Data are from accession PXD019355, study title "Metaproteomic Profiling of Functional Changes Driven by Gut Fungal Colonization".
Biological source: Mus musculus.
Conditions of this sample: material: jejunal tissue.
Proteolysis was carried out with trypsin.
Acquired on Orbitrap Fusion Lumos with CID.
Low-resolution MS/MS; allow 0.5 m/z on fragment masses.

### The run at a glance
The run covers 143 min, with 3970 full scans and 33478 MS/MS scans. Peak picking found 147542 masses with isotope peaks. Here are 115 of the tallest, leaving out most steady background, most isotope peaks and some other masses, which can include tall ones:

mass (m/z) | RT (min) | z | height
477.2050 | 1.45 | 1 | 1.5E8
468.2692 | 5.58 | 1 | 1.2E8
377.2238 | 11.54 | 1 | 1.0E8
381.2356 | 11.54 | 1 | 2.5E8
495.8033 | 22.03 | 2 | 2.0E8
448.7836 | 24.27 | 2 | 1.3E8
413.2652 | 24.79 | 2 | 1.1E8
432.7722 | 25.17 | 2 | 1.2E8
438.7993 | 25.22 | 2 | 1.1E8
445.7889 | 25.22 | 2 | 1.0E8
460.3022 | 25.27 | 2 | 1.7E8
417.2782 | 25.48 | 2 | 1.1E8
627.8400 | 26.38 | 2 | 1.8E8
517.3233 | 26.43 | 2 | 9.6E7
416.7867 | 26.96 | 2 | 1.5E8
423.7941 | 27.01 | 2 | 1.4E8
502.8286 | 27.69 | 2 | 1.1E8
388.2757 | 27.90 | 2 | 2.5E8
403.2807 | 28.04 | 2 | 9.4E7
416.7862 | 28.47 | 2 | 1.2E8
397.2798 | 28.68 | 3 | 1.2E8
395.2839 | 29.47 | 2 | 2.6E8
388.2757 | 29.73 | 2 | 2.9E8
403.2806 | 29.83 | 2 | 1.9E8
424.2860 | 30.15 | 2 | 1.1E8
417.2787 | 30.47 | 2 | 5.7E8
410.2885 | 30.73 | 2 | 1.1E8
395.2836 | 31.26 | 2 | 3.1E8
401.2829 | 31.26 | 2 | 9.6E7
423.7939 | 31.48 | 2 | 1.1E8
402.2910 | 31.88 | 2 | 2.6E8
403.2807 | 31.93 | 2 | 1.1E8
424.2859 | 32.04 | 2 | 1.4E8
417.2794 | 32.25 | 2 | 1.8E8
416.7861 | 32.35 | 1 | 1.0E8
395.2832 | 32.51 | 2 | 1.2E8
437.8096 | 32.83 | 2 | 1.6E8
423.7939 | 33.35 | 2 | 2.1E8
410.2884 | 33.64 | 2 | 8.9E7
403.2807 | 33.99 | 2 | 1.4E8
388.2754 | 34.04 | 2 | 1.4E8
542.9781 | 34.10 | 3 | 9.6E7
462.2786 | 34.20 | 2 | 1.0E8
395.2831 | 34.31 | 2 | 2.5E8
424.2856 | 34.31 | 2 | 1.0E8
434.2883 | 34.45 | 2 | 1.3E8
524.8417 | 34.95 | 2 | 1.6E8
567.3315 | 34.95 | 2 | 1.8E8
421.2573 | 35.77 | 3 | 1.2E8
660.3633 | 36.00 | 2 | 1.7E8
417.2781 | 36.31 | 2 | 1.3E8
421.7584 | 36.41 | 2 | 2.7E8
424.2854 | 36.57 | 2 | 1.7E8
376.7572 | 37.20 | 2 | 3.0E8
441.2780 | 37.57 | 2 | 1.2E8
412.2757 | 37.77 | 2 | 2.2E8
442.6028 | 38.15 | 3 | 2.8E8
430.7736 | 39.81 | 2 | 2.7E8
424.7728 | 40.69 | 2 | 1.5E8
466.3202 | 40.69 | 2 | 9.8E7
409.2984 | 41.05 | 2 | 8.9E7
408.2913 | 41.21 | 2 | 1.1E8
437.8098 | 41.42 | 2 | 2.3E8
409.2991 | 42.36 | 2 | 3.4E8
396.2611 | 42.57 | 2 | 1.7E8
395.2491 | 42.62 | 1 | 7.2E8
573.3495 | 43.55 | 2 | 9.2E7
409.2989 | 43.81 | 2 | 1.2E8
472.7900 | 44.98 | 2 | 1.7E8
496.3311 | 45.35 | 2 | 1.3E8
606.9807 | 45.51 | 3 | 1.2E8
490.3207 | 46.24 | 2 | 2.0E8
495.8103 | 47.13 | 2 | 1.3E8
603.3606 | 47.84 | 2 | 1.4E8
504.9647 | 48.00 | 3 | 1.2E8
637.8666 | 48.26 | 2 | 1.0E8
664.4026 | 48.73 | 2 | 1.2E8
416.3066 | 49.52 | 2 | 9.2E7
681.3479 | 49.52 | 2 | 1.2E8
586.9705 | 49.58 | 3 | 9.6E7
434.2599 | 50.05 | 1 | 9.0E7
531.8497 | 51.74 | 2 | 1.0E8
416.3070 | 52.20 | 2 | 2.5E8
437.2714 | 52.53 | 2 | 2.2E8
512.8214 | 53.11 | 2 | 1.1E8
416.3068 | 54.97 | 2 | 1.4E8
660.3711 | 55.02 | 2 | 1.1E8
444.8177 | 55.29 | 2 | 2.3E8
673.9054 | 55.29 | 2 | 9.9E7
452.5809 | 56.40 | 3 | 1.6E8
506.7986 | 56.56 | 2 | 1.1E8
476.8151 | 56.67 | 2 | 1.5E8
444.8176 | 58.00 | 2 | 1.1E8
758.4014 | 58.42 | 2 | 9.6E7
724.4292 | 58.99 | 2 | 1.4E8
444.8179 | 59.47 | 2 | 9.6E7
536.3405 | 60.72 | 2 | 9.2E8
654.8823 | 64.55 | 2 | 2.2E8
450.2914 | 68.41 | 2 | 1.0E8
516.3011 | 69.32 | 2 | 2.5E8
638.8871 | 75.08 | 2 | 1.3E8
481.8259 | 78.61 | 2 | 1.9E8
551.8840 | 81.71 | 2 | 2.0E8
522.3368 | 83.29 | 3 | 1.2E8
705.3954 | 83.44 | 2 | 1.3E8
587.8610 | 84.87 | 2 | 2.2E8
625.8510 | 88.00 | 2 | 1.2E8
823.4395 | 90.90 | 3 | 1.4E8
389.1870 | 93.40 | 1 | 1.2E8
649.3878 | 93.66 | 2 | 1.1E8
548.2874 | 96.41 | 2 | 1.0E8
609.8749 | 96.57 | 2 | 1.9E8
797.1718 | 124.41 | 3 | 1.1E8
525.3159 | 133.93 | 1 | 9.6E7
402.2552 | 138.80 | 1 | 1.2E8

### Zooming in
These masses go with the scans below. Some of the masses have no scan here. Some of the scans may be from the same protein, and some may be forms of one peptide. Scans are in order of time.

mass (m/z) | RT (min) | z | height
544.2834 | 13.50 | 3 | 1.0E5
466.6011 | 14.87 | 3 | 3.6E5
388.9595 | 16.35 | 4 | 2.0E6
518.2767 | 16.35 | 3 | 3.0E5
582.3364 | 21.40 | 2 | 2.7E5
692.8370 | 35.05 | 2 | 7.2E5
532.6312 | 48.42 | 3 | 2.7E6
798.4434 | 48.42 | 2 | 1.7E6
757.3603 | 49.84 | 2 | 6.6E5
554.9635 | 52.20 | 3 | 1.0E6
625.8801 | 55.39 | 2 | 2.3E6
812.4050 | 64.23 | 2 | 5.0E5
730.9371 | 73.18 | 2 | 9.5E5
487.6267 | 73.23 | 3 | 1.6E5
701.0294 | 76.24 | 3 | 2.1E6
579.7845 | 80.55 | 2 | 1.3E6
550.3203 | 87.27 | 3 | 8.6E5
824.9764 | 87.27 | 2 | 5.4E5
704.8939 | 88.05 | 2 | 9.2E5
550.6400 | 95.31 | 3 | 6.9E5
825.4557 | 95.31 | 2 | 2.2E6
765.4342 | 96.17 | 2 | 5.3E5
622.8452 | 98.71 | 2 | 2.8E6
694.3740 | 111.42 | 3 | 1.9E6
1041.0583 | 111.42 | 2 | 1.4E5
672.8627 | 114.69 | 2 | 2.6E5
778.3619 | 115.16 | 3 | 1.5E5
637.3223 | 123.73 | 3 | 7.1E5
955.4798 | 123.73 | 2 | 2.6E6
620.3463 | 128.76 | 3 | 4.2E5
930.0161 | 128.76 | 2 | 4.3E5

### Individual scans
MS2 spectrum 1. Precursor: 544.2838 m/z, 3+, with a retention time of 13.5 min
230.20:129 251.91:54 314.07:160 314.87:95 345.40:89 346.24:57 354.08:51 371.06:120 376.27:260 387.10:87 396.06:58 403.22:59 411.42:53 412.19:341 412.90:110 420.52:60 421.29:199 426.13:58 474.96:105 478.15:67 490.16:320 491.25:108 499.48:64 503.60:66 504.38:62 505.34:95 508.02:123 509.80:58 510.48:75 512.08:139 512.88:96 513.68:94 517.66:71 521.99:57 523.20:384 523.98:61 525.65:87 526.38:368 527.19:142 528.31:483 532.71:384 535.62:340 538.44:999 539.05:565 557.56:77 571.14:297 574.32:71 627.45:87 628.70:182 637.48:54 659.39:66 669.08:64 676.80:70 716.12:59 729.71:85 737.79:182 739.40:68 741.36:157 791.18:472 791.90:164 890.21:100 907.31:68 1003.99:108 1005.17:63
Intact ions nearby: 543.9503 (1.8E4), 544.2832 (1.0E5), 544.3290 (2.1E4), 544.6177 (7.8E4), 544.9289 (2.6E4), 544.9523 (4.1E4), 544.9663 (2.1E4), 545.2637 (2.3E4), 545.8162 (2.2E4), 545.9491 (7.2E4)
Assignment: [TMT6plex]-GTC[Carbamidomethyl]QDVNHNK[TMT6plex]
Match confidence: almost certain, 98%
Close rivals: none
From: Desmoplakin (Dsp, E9Q557)
Annotation:
- precursor-H2O^3, 538.44
- b5, 791.18
- y2, 490.16
- b8^2, 571.14
- y1, 376.27
- b9^2, 628.70
- y3^2, 314.07
- y4, 741.36
- y2+i, 491.25
- b6, 890.21
- b5-H2O^2, 387.10
- y3, 627.45
- y6^2, 478.15
- b5^2, 396.06

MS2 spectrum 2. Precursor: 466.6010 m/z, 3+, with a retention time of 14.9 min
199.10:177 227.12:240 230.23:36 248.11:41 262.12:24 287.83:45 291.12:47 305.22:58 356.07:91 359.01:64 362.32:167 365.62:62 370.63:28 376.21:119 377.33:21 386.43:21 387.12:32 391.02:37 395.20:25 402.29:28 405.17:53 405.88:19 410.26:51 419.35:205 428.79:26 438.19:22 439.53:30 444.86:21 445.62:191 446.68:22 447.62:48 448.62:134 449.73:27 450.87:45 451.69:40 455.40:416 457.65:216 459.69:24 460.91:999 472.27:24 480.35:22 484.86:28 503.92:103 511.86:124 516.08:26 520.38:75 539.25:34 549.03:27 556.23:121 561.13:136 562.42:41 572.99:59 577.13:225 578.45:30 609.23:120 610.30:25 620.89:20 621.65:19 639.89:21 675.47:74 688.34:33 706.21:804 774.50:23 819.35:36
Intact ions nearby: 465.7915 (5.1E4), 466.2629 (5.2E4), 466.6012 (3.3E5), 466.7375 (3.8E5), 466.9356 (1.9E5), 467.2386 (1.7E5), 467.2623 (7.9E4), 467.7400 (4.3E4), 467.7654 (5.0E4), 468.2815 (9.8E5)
Assignment: [TMT6plex]-ELHNNGQK[TMT6plex]
Match confidence: almost certain, 99%
Close rivals: none
From: Sucrase-isomaltase, intestinal (Mgam, A0A571BF69)
Annotation:
- precursor-H2O^3, 460.91
- b5^2, 419.35
- b4^2, 362.32
- y3, 561.13
- b7^2, 511.86
- b3, 609.23
- y1, 376.21
- b3+i, 610.30
- y5^2, 395.20
- b2, 472.27
- y1+i, 377.33

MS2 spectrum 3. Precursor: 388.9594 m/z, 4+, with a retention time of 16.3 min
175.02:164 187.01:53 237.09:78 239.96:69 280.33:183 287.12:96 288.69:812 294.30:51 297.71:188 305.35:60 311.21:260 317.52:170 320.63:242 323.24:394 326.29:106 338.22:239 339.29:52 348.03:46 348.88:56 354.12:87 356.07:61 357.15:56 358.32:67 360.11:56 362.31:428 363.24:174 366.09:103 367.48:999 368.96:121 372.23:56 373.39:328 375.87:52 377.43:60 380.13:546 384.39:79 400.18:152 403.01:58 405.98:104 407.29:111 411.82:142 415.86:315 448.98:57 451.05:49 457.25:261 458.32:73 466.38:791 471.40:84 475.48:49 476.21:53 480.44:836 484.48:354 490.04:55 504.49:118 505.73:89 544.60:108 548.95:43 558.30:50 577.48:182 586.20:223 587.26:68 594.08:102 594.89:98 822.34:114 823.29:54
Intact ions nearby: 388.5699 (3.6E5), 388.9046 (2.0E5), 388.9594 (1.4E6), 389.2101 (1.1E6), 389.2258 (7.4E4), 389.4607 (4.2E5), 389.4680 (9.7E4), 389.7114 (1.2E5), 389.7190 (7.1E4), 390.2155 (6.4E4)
Assignment: [TMT6plex]-GLGEHVHQQYR
Match confidence: almost certain, 99%
Close rivals: none
From: Sucrase-isomaltase, intestinal (Mgam, A0A571BF69)
Annotation:
- b7^2, 480.44
- y3, 466.38
- b5^2, 362.31
- y7^3, 323.24
- y7^2, 484.48
- y6^2, 415.86
- b3, 457.25
- b7^3, 320.63
- y2, 338.22
- b4, 586.20
- y4^2, 297.71
- y9^2, 577.48
- y1, 175.02
- b2, 400.18
- b6^2, 411.82
- b6, 822.34
- b8^2, 544.60
- b9^3, 405.98
- y5^2, 366.09
- y4, 594.08
- b1, 287.12
- b7-H2O^2, 471.40
- b3+i, 458.32
- b4+i, 587.26
- a2, 372.23
- b6+i, 823.29
- y8^2, 548.95

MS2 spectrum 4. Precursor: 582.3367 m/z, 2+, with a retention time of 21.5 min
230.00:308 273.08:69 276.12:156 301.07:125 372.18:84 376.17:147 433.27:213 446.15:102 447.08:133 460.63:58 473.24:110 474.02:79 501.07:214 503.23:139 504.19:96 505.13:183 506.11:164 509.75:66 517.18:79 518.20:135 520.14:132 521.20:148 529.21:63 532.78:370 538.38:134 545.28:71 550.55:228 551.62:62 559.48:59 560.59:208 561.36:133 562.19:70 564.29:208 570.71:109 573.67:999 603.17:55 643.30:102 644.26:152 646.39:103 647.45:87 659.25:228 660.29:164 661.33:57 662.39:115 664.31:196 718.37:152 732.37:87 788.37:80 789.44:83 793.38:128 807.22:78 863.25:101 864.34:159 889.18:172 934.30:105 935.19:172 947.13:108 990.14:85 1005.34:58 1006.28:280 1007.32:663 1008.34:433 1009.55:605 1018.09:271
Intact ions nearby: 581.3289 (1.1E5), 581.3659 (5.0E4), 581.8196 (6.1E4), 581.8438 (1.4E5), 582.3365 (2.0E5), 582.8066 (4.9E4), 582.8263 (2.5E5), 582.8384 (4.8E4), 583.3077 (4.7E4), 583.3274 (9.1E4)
Assignment: [TMT6plex]-SSTRGASLR
Match confidence: less likely, 35%
Close rivals: [TMT6plex]-SEAEAAK[TMT6plex] - less likely, 20%
More than one sequence is compatible with the scan.
From: Keratin, type I cytoskeletal 15 (Krt15, Q61414) (or a close relative), a common contaminant, if the peptide is right
Annotation, taking the likeliest candidate:
- y6, 659.25
- b3, 505.13
- b5, 718.37
- b4-NH3, 644.26
- a2, 376.17
- y5, 503.23
- b4-H2O, 643.30
- y4, 446.15
- b6, 789.44

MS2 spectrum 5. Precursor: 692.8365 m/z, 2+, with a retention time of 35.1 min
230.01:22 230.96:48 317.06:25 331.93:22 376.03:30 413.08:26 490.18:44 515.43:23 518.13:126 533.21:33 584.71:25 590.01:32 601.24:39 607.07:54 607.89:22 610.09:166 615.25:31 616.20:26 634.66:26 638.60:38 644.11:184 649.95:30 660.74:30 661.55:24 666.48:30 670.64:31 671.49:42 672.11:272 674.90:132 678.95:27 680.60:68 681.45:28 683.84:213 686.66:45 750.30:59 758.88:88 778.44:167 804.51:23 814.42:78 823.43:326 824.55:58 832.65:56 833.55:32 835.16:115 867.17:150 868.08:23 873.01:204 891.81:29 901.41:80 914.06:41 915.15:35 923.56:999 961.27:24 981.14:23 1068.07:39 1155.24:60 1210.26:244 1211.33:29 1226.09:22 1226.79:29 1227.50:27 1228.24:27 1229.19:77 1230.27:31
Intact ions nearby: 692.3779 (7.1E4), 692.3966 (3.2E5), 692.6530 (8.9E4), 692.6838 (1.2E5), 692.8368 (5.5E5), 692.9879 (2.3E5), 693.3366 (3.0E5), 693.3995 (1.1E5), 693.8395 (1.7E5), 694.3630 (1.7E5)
Assignment: [TMT6plex]-SSNPYGPYDR
Match confidence: almost certain, 99%
Close rivals: none
From: Sucrase-isomaltase, intestinal (Mgam, A0A571BF69)
Annotation:
- b9, 1210.26
- precursor-H2O^2, 683.84
- b5, 778.44
- y7, 867.17
- b3, 518.13
- b6, 835.16
- y5, 607.07
- a3, 490.18
- y5-NH3, 590.01
- b4, 615.25
- a2, 376.03
- b9+i, 1211.33
- b1, 317.06
- y8, 981.14
- y7+i, 868.08
- y5+i, 607.89

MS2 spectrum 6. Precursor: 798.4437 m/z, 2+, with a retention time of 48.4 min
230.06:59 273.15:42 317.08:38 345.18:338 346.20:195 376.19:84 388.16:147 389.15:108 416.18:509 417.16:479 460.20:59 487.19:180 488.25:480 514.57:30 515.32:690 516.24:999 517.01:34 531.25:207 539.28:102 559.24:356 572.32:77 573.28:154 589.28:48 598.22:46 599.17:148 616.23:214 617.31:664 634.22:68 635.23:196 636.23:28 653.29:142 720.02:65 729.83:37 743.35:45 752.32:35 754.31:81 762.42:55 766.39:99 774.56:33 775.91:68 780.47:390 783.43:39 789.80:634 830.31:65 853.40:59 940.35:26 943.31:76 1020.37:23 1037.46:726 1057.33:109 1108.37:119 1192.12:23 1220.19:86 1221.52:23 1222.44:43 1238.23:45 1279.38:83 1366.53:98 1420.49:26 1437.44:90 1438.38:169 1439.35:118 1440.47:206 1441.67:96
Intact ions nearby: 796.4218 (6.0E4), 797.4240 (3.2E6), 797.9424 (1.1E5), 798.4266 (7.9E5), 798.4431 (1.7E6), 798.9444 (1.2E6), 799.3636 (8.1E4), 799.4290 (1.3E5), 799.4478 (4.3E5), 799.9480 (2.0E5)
Assignment: [TMT6plex]-SGNAPSSLNYK[TMT6plex]
Match confidence: almost certain, 99%
Close rivals: none
From: Sucrase-isomaltase, intestinal (Mgam, A0A571BF69)
Annotation:
- y7, 1037.46
- b3, 488.25
- b4, 559.24
- a4, 531.25
- y3-H2O, 635.23
- y3, 653.29
- y8, 1108.37
- b9, 1057.33
- y2, 539.28
- y4, 766.39
- y1, 376.19
- y10, 1279.38
- b8, 943.31
- b7, 830.31
- y5, 853.40
- a3, 460.20
- b6, 743.35
- y9, 1222.44
- b1, 317.08
- y6, 940.35
- y7-NH3, 1020.37

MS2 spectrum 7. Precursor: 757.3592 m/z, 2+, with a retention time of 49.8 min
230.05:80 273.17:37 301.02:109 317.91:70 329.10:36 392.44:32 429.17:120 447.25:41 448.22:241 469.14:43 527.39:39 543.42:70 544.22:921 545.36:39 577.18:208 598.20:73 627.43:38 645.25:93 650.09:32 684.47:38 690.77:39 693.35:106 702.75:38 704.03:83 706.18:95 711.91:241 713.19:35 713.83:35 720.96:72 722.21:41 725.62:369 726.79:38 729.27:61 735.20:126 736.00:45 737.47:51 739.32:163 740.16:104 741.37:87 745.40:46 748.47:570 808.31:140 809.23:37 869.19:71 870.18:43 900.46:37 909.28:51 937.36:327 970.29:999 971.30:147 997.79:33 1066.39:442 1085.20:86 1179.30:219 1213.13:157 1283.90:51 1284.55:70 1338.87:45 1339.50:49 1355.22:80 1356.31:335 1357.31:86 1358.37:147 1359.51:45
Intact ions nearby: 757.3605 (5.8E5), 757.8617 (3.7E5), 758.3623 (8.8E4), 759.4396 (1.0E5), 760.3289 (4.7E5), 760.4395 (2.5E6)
Assignment: [TMT6plex]-AQDTYEELC[Carbamidomethyl]R
Match confidence: almost certain, 99%
Close rivals: none
From: Sucrase-isomaltase, intestinal (Mgam, A0A571BF69)
Annotation:
- y7, 970.29
- b3, 544.22
- precursor-H2O^2, 748.47
- b7, 1066.39
- b6, 937.36
- y3, 448.22
- y4, 577.18
- y7+i, 971.30
- b5, 808.31
- b2, 429.17
- b1, 301.02
- y5, 706.18
- b4, 645.25
- y8, 1085.20
- y9-H2O^2, 598.20
- y6, 869.19
- b9, 1339.50
- y6+i, 870.18
- b3+i, 545.36
- a1, 273.17
- b5+i, 809.23

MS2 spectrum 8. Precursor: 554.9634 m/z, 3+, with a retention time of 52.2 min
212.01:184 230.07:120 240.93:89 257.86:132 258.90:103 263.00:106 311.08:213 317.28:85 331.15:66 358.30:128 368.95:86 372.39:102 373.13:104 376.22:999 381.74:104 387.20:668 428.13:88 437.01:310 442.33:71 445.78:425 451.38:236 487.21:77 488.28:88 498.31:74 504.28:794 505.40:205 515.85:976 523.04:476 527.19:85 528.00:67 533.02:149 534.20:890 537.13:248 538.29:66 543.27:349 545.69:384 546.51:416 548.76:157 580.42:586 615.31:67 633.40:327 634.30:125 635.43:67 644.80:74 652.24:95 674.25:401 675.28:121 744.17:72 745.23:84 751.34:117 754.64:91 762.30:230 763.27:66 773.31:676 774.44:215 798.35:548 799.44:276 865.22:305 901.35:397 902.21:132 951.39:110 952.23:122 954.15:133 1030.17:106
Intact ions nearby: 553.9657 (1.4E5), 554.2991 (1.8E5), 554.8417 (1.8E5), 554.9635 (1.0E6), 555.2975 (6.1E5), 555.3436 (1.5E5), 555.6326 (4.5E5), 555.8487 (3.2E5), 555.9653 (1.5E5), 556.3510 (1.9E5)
Assignment: [TMT6plex]-EWLDEQQEK[TMT6plex]
Match confidence: more likely than not, 80%
Close rivals: none
From: Cilia- and flagella-associated protein 100 (Cfap100, Q80VN0), if the peptide is right
Annotation:
- y1, 376.22
- b6^2, 515.85
- b4, 773.31
- b4^2, 387.20
- y5^2, 445.78
- y3, 633.40
- b4+i, 774.44
- y1-H2O, 358.30
- y3+i, 634.30
- y4-H2O^2, 372.39
- y2-NH3, 488.28
- y3^2, 317.28
- y2-H2O, 487.21
- y3-H2O, 615.31
- a1, 331.15

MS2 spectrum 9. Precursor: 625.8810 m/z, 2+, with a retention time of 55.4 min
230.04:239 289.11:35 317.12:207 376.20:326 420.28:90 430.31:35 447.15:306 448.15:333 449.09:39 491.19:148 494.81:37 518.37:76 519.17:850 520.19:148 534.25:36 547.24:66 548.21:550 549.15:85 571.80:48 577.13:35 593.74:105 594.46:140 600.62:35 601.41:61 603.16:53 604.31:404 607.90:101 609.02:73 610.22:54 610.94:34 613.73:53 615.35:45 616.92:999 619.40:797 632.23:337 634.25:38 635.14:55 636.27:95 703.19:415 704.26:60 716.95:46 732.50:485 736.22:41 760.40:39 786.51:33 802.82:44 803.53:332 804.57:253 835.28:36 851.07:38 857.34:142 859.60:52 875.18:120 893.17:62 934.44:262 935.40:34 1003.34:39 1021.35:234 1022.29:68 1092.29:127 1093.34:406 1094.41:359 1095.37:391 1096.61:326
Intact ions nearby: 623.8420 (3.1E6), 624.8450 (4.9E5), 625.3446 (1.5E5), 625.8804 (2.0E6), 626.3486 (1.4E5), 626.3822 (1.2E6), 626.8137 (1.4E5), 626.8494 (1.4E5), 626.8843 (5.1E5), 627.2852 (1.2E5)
Assignment: [TMT6plex]-SMAIATAK[TMT6plex]
Match confidence: almost certain, 99%
Close rivals: none
From: Sucrase-isomaltase, intestinal (Mgam, A0A571BF69)
Annotation:
- precursor-H2O^2, 616.92
- b3, 519.17
- y4, 619.40
- y3, 548.21
- y5, 732.50
- b5, 703.19
- b4, 632.23
- b2, 448.15
- y6, 803.53
- y1, 376.20
- y2, 447.15
- y7, 934.44
- b1, 317.12
- a3, 491.19
- b3+i, 520.19
- b7-H2O, 857.34
- b7, 875.18
- a2, 420.28
- y3+i, 549.15
- y4-H2O, 601.41
- b5+i, 704.26
- b2+i, 449.09
- a1, 289.11
- y7+i, 935.40

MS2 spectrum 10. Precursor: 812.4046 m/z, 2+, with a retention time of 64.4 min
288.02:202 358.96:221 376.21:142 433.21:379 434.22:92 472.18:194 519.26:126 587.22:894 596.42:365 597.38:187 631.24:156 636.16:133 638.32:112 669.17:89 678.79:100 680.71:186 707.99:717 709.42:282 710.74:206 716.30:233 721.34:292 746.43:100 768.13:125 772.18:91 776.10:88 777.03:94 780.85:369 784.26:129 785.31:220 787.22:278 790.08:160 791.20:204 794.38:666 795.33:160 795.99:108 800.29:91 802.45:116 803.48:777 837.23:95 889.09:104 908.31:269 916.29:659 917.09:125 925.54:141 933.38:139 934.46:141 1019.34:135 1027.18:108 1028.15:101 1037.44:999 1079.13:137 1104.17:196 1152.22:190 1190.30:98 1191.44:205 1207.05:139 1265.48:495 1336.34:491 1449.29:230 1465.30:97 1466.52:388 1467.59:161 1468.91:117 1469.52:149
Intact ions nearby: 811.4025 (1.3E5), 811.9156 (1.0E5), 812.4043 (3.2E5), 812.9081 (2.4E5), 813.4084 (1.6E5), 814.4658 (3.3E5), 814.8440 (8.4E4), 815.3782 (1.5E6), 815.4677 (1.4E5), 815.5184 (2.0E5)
Assignment: [TMT6plex]-ELDEAEYQEIR
Match confidence: almost certain, 99%
Close rivals: none
From: Proteasome activator complex subunit 1 (Psme1, P97371)
Annotation:
- y8, 1037.44
- b3, 587.22
- precursor-H2O^2, 803.48
- y5, 707.99
- b6, 916.29
- y10, 1265.48
- b9, 1336.34
- b5, 787.22
- y7, 908.31
- b4, 716.30
- b1, 358.96
- y2, 288.02
- b2, 472.18
- y9, 1152.22
- y8-H2O, 1019.34
- y8^2, 519.26
- b6+i, 917.09
- b8-NH3, 1190.30
- y6, 837.23

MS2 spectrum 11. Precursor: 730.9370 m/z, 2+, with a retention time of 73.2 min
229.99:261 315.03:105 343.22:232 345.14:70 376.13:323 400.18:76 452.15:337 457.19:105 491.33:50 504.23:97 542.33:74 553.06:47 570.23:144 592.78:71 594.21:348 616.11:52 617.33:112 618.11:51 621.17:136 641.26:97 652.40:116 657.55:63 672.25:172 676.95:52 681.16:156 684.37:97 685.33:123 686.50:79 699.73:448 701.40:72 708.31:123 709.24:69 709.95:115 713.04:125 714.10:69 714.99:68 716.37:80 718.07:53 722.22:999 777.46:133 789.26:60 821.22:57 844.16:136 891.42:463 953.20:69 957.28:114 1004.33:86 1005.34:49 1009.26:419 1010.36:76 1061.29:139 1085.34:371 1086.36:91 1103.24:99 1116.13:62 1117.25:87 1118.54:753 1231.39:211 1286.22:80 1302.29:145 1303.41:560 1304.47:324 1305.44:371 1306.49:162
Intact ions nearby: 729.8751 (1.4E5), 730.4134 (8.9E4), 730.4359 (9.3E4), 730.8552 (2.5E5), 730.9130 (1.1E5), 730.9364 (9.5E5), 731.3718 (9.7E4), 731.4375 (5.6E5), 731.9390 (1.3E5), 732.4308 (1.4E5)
Assignment: [TMT6plex]-IGGINC[Carbamidomethyl]LQK[TMT6plex]
Match confidence: almost certain, 99%
Close rivals: none
From: UDP-glucuronosyltransferase 1A1 (Ugt1a1, Q63886) (or a close relative)
Annotation:
- precursor-H2O^2, 722.22
- y8, 1118.54
- y5, 891.42
- b8, 1085.34
- y1, 376.13
- b1, 343.22
- b4, 570.23
- y7, 1061.29
- b6, 844.16
- y4, 777.46
- b7, 957.28
- y3, 617.33
- a1, 315.03
- b3, 457.19
- b5, 684.37
- y2, 504.23
- b8+i, 1086.36
- y6, 1004.33
- b2, 400.18
- a4, 542.33
- y6+i, 1005.34

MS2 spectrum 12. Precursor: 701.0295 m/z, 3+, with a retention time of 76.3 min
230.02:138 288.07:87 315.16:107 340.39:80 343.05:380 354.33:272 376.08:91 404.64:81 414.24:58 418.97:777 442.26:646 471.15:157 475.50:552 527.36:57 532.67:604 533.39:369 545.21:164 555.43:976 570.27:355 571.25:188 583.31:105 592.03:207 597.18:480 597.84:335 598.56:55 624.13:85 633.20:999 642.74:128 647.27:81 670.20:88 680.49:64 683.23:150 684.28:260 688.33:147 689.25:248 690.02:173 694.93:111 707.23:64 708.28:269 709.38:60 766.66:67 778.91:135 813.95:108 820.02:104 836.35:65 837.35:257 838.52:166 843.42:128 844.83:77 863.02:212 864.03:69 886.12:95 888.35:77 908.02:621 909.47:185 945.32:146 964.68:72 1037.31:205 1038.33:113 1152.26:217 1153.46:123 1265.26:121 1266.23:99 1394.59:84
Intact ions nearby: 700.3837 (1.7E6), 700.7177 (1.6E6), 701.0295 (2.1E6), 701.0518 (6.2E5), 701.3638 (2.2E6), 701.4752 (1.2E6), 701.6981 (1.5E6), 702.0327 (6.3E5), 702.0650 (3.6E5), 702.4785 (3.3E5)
Against scan 10, this peptide measures about 477.27 Da heavier. Recurring here: that scan's y2, y5, y6, y8 and y9. Moved by the same mass: that scan's b1 to 836.35 (b5 here).
Assignment: [TMT6plex]-QLVHELDEAEYQEIR
Match confidence: almost certain, 99%
Close rivals: none
From: Proteasome activator complex subunit 1 (Psme1, P97371)
Annotation:
- y10^2 or b9^2, 633.20
- b5^2 or y6^2, 418.97
- b7^2, 532.67
- b6^2, 475.50
- b8^2, 597.18
- b3, 570.27
- b4^2, 354.33
- y5, 708.28
- y6, 837.35
- y9, 1152.26
- y8, 1037.31
- y6+i, 838.52
- y4, 545.21
- b2, 471.15
- b10-H2O^2, 688.33
- b11^2, 778.91
- b12^2, 843.42
- y9+i, 1153.46
- y8+i, 1038.33
- precursor-H2O^3, 694.93
- y2, 288.07
- y11, 1394.59
- y12^2, 766.66
- b5, 836.35
- b4, 707.23
- y5+i, 709.38
- y4-H2O, 527.36

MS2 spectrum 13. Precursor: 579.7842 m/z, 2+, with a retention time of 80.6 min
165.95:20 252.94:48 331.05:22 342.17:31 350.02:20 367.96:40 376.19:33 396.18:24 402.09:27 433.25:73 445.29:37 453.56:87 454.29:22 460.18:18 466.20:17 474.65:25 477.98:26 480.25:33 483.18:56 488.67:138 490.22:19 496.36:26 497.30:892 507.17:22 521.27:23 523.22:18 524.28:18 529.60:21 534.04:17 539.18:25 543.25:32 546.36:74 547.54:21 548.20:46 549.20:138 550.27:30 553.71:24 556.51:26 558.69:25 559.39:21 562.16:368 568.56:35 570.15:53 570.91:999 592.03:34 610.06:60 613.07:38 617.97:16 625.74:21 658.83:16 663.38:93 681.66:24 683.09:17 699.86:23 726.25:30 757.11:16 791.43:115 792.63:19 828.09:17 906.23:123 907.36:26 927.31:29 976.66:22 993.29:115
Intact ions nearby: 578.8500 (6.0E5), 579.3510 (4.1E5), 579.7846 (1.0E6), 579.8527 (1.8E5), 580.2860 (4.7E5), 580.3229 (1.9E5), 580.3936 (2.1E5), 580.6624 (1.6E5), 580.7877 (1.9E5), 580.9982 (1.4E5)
Assignment: [TMT6plex]-TAFNQDSF
Match confidence: almost certain, 99%
Close rivals: none
From: UDP-glucuronosyltransferase 1A1 (Ugt1a1, Q63886)
Annotation:
- precursor-H2O^2, 570.91
- b3, 549.20
- b6, 906.23
- b5, 791.43
- b7, 993.29
- b4, 663.38
- y5, 610.06
- y2, 252.94
- y3, 367.96
- y5-H2O, 592.03
- b3+i, 550.27
- b2, 402.09
- y4-H2O, 477.98
- b6+i, 907.36
- a3, 521.27
- b1, 331.05
- y1, 165.95
- b5+i, 792.63

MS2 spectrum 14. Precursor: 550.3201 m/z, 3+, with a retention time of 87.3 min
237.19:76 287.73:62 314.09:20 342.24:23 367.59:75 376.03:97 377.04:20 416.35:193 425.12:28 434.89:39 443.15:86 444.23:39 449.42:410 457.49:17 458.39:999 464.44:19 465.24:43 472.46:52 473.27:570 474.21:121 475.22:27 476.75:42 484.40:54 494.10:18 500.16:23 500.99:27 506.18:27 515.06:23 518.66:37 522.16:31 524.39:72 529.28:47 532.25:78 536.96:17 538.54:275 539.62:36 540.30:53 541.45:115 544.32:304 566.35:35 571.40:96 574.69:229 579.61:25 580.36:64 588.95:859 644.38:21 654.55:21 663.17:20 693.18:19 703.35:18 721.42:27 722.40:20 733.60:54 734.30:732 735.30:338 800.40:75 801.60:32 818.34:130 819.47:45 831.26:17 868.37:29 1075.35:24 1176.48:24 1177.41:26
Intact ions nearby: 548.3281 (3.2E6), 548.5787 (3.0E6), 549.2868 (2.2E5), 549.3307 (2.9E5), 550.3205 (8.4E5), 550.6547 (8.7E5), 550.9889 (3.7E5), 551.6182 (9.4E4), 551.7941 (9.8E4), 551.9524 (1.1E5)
Assignment: [TMT6plex]-NLNYPPFTPK[TMT6plex]
Match confidence: almost certain, 99%
Close rivals: none
From: Sucrase-isomaltase, intestinal (Mgam, A0A571BF69)
Annotation:
- y6^2, 458.39
- b8^2, 588.95
- b4, 734.30
- y2, 473.27
- y6-H2O^2, 449.42
- b4+i, 735.30
- precursor-H2O^3, 544.32
- b7^2, 538.54
- b5^2, 416.35
- y5, 818.34
- y2+i, 474.21
- y1, 376.03
- b3, 571.40
- y2^2, 237.19
- y3^2, 287.73
- y5+i, 819.47
- y4, 721.42
- b8, 1176.48
- y1+i, 377.04

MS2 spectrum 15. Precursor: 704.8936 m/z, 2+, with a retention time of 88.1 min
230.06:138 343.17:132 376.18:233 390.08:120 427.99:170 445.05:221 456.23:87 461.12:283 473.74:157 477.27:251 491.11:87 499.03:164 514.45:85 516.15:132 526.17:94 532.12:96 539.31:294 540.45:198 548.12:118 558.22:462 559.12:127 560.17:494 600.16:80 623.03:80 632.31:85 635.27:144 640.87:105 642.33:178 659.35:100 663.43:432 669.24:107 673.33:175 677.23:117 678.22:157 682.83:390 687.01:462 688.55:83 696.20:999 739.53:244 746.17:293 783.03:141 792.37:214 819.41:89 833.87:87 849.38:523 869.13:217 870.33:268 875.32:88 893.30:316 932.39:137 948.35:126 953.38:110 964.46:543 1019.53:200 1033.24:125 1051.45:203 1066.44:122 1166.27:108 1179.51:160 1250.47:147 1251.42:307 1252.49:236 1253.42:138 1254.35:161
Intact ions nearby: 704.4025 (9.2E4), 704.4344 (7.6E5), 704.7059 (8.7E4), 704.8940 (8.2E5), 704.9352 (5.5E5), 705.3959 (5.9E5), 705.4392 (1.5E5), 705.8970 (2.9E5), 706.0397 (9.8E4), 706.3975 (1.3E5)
Assignment: [TMT6plex]-C[Carbamidomethyl]AVWWTK[TMT6plex]
Match confidence: almost certain, 99%
Close rivals: none
From: Sucrase-isomaltase, intestinal (Mgam, A0A571BF69)
Annotation:
- precursor-H2O^2, 696.20
- y4, 849.38
- b3, 560.17
- y3, 663.43
- b4, 746.17
- b2, 461.12
- y2, 477.27
- y1, 376.18
- y6, 1019.53
- b5, 932.39
- y5, 948.35
- b1, 390.08

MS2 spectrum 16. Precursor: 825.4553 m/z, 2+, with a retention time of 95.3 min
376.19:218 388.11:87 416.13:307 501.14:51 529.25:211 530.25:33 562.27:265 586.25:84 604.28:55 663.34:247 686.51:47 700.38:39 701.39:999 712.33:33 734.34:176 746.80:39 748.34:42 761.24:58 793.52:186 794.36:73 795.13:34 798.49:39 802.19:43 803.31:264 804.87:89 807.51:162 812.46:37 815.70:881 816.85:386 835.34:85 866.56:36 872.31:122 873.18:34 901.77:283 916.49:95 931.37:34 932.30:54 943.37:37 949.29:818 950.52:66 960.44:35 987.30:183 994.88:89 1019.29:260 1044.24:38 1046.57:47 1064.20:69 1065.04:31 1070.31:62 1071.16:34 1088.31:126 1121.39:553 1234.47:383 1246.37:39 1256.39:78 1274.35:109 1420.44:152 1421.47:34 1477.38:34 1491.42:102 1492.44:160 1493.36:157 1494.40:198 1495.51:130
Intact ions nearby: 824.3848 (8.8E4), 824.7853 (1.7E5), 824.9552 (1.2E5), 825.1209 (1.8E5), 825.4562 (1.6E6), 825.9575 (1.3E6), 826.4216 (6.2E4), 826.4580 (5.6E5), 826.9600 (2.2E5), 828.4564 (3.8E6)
Assignment: [TMT6plex]-WLGDNTATWK[TMT6plex]
Match confidence: almost certain, 99%
Close rivals: none
From: Sucrase-isomaltase, intestinal (Mgam, A0A571BF69)
Annotation:
- b4, 701.39
- y6, 949.29
- y8, 1121.39
- y9, 1234.47
- b1, 416.13
- y2, 562.27
- y3, 663.34
- y1, 376.19
- b2, 529.25
- b7, 987.30
- y4, 734.34
- b8, 1088.31
- b9, 1274.35
- b6, 916.49
- a1, 388.11
- y5, 835.34
- b3, 586.25
- b9-H2O, 1256.39
- b8-H2O, 1070.31
- y6-NH3, 932.30
- a2, 501.14
- y7-H2O, 1046.57
- b5-NH3, 798.49
- y6-H2O, 931.37
- b8-H2O+i, 1071.16
- b2+i, 530.25

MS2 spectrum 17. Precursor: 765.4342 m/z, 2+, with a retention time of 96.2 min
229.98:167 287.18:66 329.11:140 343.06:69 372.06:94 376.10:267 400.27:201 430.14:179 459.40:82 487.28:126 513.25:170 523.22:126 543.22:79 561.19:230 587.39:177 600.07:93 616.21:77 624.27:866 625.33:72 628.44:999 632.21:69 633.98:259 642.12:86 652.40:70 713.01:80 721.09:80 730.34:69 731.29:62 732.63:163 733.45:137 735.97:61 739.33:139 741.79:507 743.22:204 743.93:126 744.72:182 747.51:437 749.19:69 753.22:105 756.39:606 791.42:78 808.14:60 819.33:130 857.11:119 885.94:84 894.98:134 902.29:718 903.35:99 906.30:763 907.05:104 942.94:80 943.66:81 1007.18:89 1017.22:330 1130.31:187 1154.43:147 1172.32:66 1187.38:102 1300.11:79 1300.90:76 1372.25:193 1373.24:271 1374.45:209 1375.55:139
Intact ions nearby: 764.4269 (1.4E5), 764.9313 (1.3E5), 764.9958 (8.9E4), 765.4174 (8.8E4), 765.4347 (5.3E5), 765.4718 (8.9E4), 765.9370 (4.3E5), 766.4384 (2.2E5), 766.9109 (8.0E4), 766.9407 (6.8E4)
Assignment: [TMT6plex]-GLIDYDTFK[TMT6plex]
Match confidence: almost certain, 99%
Close rivals: none
From: Desmoplakin (Dsp, E9Q557)
Annotation:
- y3, 624.27
- b6, 906.30
- y5, 902.29
- precursor-H2O^2, 756.39
- y6, 1017.22
- y1, 376.10
- b2, 400.27
- y7, 1130.31
- b3, 513.25
- b8, 1154.43
- y4, 739.33
- y2, 523.22
- y5+i, 903.35
- a2, 372.06
- b5, 791.42
- y3+i, 625.33
- b1, 287.18

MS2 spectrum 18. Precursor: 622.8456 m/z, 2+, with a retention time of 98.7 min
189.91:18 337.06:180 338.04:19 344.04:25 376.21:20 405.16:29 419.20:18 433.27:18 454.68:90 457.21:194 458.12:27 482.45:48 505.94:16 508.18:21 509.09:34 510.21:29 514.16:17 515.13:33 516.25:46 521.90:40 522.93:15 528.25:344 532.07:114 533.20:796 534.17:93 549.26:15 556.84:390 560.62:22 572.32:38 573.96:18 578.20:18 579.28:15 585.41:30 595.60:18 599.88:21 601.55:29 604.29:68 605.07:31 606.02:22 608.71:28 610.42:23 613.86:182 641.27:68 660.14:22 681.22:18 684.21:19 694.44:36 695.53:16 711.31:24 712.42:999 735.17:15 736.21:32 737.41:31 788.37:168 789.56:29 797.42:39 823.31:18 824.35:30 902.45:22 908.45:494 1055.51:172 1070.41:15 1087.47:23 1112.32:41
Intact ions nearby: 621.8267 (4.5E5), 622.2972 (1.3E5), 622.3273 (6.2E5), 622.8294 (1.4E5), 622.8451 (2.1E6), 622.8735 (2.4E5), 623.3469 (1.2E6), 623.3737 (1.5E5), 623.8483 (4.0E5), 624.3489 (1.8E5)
Assignment: [TMT6plex]-NLPSAPVFGN
Match confidence: almost certain, 99%
Close rivals: none
From: Sucrase-isomaltase, intestinal (Mgam, A0A571BF69)
Annotation:
- b5, 712.42
- y5, 533.20
- b7, 908.45
- b2, 457.21
- precursor-H2O^2, 613.86
- y3, 337.06
- b8, 1055.51
- y8, 788.37
- y5+i, 534.17
- b4, 641.27
- y6, 604.29
- y5-NH3, 516.25
- b5-H2O, 694.44
- y8+i, 789.56
- b2+i, 458.12
- b1, 344.04
- b5-H2O+i, 695.53

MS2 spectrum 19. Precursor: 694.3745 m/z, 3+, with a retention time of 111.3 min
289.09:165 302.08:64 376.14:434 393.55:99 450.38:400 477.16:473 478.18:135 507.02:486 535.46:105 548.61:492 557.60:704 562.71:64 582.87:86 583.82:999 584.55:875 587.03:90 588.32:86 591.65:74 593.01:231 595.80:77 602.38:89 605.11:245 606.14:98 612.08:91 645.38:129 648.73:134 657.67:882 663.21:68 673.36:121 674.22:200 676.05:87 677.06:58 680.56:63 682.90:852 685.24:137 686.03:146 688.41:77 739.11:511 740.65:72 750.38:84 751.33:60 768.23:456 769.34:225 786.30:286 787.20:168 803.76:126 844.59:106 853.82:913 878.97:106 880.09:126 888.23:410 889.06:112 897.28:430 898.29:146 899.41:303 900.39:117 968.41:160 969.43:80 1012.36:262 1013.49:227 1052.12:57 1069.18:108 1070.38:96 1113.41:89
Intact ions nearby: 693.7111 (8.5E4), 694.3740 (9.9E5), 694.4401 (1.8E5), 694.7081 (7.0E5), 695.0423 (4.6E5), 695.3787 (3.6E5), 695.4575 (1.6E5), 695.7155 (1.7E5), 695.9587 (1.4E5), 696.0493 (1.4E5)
Assignment: [TMT6plex]-SIENILLTAEYQTSNR
Match confidence: almost certain, 99%
Close rivals: none
From: Sucrase-isomaltase, intestinal (Mgam, A0A571BF69)
Annotation:
- b9-H2O^2, 583.82
- b13^2, 853.82
- b10^2, 657.67
- b8^2, 557.60
- b11^2, 739.11
- y4, 477.16
- y6, 768.23
- y3, 376.14
- y7, 897.28
- b6, 899.41
- b5, 786.30
- y5, 605.11
- b9^2, 593.01
- b5+i, 787.20
- y2, 289.09
- y8, 968.41
- y7+i, 898.29
- y4+i, 478.18
- b4, 673.36
- b6+i, 900.39
- y9^2, 535.46
- y5+i, 606.14
- b8, 1113.41
- y8+i, 969.43
- precursor-H2O^3, 688.41
- y10^2, 591.65

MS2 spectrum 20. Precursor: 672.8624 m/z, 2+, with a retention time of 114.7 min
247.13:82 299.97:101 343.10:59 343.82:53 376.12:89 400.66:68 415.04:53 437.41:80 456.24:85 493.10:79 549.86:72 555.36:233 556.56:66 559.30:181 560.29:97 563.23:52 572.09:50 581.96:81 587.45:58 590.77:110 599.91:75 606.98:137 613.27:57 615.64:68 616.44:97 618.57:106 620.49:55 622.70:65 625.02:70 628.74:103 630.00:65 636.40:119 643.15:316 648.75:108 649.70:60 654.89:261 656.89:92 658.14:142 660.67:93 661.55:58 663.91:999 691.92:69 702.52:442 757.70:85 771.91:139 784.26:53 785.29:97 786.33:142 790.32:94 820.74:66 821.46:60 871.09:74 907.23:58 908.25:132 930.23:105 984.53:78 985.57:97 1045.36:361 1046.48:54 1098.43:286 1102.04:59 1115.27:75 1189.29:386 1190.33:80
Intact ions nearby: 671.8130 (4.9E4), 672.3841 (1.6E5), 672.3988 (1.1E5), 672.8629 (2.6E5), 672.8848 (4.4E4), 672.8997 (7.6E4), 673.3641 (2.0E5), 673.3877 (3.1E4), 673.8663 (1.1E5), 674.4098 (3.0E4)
Assignment: [TMT6plex]-LLVFPMDGSH
Match confidence: almost certain, 99%
Close rivals: none
From: UDP-glucuronosyltransferase 1A1 (Ugt1a1, Q63886)
Annotation:
- precursor-H2O^2, 663.91
- b4, 702.52
- b9, 1189.29
- b7, 1045.36
- y6, 643.15
- b3, 555.36
- b6, 930.23
- y3, 299.97
- y7, 790.32
- b2, 456.24
- b9+i, 1190.33
- y8-H2O, 871.09
- y6-H2O, 625.02
- b3+i, 556.56
- b1, 343.10
- b7+i, 1046.48
- y4, 415.04

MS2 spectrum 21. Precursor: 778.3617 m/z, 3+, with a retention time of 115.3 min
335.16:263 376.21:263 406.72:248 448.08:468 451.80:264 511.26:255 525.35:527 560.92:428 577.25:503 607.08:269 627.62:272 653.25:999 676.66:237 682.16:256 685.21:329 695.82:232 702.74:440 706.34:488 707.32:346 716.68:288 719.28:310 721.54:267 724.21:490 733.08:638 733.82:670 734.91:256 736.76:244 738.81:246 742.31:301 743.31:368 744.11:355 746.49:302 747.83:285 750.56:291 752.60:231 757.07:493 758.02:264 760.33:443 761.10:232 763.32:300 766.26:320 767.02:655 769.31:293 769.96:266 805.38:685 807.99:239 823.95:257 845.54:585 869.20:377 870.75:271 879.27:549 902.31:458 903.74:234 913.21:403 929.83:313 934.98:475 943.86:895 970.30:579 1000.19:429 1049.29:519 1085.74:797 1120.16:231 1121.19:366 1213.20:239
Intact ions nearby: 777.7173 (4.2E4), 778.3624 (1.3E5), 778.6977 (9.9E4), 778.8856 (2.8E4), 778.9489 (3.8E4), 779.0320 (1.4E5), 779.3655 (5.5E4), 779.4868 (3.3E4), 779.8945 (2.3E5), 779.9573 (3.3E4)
Compared with scan 7, this peptide measures about 819.36 Da heavier. Recurring here: that scan's y3, y4, y5, y6 and y7.
Assignment: [TMT6plex]-VGADIC[Carbamidomethyl]GFAQDTYEELC[Carbamidomethyl]R
Match confidence: almost certain, 99%
Close rivals: none
From: Sucrase-isomaltase, intestinal (Mgam, A0A571BF69)
Annotation:
- b15^2, 943.86
- b13-H2O^2, 805.38
- b12^2, 733.08
- y7, 970.30
- b14^2, 879.27
- b8, 1049.29
- y4, 577.25
- y5, 706.34
- y3, 448.08
- b7, 902.31
- b16^2, 1000.19
- b9^2, 560.92
- y6, 869.20
- b5, 685.21
- y11^2, 716.68
- y9^2, 607.08
- b7^2, 451.80
- y2, 335.16
- b11^2, 682.16

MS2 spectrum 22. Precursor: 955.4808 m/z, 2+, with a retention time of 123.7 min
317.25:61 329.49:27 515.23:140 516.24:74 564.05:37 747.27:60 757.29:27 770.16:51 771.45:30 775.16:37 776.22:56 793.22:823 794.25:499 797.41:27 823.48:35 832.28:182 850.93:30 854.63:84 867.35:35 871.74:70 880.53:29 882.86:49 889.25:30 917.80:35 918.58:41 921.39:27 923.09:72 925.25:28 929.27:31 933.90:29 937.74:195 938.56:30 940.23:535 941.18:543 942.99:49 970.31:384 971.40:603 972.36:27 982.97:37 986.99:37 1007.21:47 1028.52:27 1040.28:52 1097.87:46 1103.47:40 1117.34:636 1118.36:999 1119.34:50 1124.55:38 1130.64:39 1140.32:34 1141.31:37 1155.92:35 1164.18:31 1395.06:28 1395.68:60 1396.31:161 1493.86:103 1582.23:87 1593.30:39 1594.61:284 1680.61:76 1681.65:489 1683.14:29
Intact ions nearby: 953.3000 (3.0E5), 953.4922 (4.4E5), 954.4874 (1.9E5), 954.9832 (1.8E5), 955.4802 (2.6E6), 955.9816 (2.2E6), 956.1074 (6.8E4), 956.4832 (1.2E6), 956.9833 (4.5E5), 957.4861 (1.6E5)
Assignment: [TMT6plex]-VWPGTTVFPDYTSPN
Match confidence: almost certain, 99%
Close rivals: none
From: Sucrase-isomaltase, intestinal (Mgam, A0A571BF69)
Annotation:
- y7, 793.22
- b8, 1117.34
- y8, 940.23
- y7+i, 794.25
- b7, 970.31
- b2, 515.23
- b13, 1680.61
- y13, 1395.68
- y7-NH3, 776.22
- b5, 770.16
- y5-NH3, 564.05
- y7-H2O, 775.16
- y10, 1140.32

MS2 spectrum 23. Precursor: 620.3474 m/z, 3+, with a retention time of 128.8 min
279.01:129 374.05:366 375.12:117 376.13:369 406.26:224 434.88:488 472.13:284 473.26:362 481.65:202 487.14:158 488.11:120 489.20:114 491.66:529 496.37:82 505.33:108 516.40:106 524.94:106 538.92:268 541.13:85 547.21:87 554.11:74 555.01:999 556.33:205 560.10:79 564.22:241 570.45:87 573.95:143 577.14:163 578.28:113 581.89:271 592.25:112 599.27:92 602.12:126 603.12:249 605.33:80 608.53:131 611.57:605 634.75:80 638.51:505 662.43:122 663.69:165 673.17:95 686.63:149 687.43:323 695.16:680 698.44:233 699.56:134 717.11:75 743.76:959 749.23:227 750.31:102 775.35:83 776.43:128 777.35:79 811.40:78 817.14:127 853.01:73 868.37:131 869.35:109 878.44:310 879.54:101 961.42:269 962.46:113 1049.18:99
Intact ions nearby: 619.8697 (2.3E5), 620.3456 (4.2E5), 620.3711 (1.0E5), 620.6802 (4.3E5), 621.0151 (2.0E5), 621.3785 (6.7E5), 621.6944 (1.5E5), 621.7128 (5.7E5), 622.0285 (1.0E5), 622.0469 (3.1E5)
Assignment: [TMT6plex]-LLGGQLGLEDFIFAH
Match confidence: highly likely, 85%
Close rivals: none
From: PDZ domain-containing protein GIPC2 (Gipc2, Q9Z2H7) (or a close relative)
Annotation:
- b12^2, 743.76
- b8^2, 491.66
- b7^2, 434.88
- y3, 374.05
- y7, 878.44
- b5, 698.44
- y6, 749.23
- y4, 487.14
- b5+i, 699.56
- b7, 868.37
- b13^2, 817.14
- y3+i, 375.12
- y9^2, 524.94
- y6+i, 750.31
- y7+i, 879.54
- b4, 570.45
- y8^2, 496.37
- b6, 811.40

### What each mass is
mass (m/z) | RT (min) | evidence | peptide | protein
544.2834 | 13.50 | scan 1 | [TMT6plex]-GTC[Carbamidomethyl]QDVNHNK[TMT6plex] | Dsp
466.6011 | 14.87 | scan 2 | [TMT6plex]-ELHNNGQK[TMT6plex] | Mgam
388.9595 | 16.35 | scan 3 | [TMT6plex]-GLGEHVHQQYR | Mgam
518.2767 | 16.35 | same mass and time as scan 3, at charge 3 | [TMT6plex]-GLGEHVHQQYR | Mgam
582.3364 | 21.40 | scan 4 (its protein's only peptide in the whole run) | [TMT6plex]-SSTRGASLR (only a guess) | Krt15 (or a close relative), a contaminant, if the peptide is right (rests on one peptide)
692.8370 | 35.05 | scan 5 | [TMT6plex]-SSNPYGPYDR | Mgam
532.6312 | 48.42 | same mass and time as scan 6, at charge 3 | [TMT6plex]-SGNAPSSLNYK[TMT6plex] | Mgam
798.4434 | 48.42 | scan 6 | [TMT6plex]-SGNAPSSLNYK[TMT6plex] | Mgam
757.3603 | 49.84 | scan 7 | [TMT6plex]-AQDTYEELC[Carbamidomethyl]R | Mgam
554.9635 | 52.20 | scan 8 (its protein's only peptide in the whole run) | [TMT6plex]-EWLDEQQEK[TMT6plex] (uncertain) | Cfap100, if the peptide is right (rests on one peptide)
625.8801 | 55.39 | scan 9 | [TMT6plex]-SMAIATAK[TMT6plex] | Mgam
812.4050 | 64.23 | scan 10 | [TMT6plex]-ELDEAEYQEIR | Psme1
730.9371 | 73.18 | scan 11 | [TMT6plex]-IGGINC[Carbamidomethyl]LQK[TMT6plex] | Ugt1a1 (or a close relative)
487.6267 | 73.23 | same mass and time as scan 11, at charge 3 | [TMT6plex]-IGGINC[Carbamidomethyl]LQK[TMT6plex] | Ugt1a1 (or a close relative)
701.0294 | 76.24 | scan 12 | [TMT6plex]-QLVHELDEAEYQEIR | Psme1
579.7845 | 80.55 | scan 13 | [TMT6plex]-TAFNQDSF | Ugt1a1
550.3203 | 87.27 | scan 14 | [TMT6plex]-NLNYPPFTPK[TMT6plex] | Mgam
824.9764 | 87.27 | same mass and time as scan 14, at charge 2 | [TMT6plex]-NLNYPPFTPK[TMT6plex] | Mgam
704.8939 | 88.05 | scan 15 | [TMT6plex]-C[Carbamidomethyl]AVWWTK[TMT6plex] | Mgam
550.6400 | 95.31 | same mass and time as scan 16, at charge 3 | [TMT6plex]-WLGDNTATWK[TMT6plex] | Mgam
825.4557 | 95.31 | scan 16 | [TMT6plex]-WLGDNTATWK[TMT6plex] | Mgam
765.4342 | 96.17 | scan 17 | [TMT6plex]-GLIDYDTFK[TMT6plex] | Dsp
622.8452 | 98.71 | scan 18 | [TMT6plex]-NLPSAPVFGN | Mgam
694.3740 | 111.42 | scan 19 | [TMT6plex]-SIENILLTAEYQTSNR | Mgam
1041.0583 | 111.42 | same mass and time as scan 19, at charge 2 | [TMT6plex]-SIENILLTAEYQTSNR | Mgam
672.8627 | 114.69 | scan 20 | [TMT6plex]-LLVFPMDGSH | Ugt1a1
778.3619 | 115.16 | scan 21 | [TMT6plex]-VGADIC[Carbamidomethyl]GFAQDTYEELC[Carbamidomethyl]R | Mgam
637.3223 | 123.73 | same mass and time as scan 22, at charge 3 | [TMT6plex]-VWPGTTVFPDYTSPN | Mgam
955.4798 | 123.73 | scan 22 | [TMT6plex]-VWPGTTVFPDYTSPN | Mgam
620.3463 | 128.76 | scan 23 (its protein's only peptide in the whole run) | [TMT6plex]-LLGGQLGLEDFIFAH | Gipc2 (or a close relative) (rests on one peptide)
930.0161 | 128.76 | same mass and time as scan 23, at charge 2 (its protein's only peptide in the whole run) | [TMT6plex]-LLGGQLGLEDFIFAH | Gipc2 (or a close relative) (rests on one peptide)

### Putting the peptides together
- Scans 1 and 17: 2 peptides of Desmoplakin (Dsp, E9Q557). These scans cover residues 656-665 and 2498-2506 of its 2883 residues.
- Scans 2, 3, 5, 6, 7, 9, 14, 15, 16, 18, 19, 21 and 22: 13 peptides of Sucrase-isomaltase, intestinal (Mgam, A0A571BF69). These scans cover residues 131-156, 180-190, 239-249, 413-420, 435-444, 465-486, 522-531, 563-570, 599-608 and 628-645 of its 3616 residues.
- Scans 10 and 12: 2 peptides of Proteasome activator complex subunit 1 (Psme1, P97371). These scans cover residues 199-213 of its 249 residues.
- Scans 11, 13 and 20: 3 peptides of UDP-glucuronosyltransferase 1A1 (Ugt1a1, Q63886). These scans cover residues 32-41, 100-107 and 277-285 of its 535 residues. 1 of the peptides could also come from a close relative.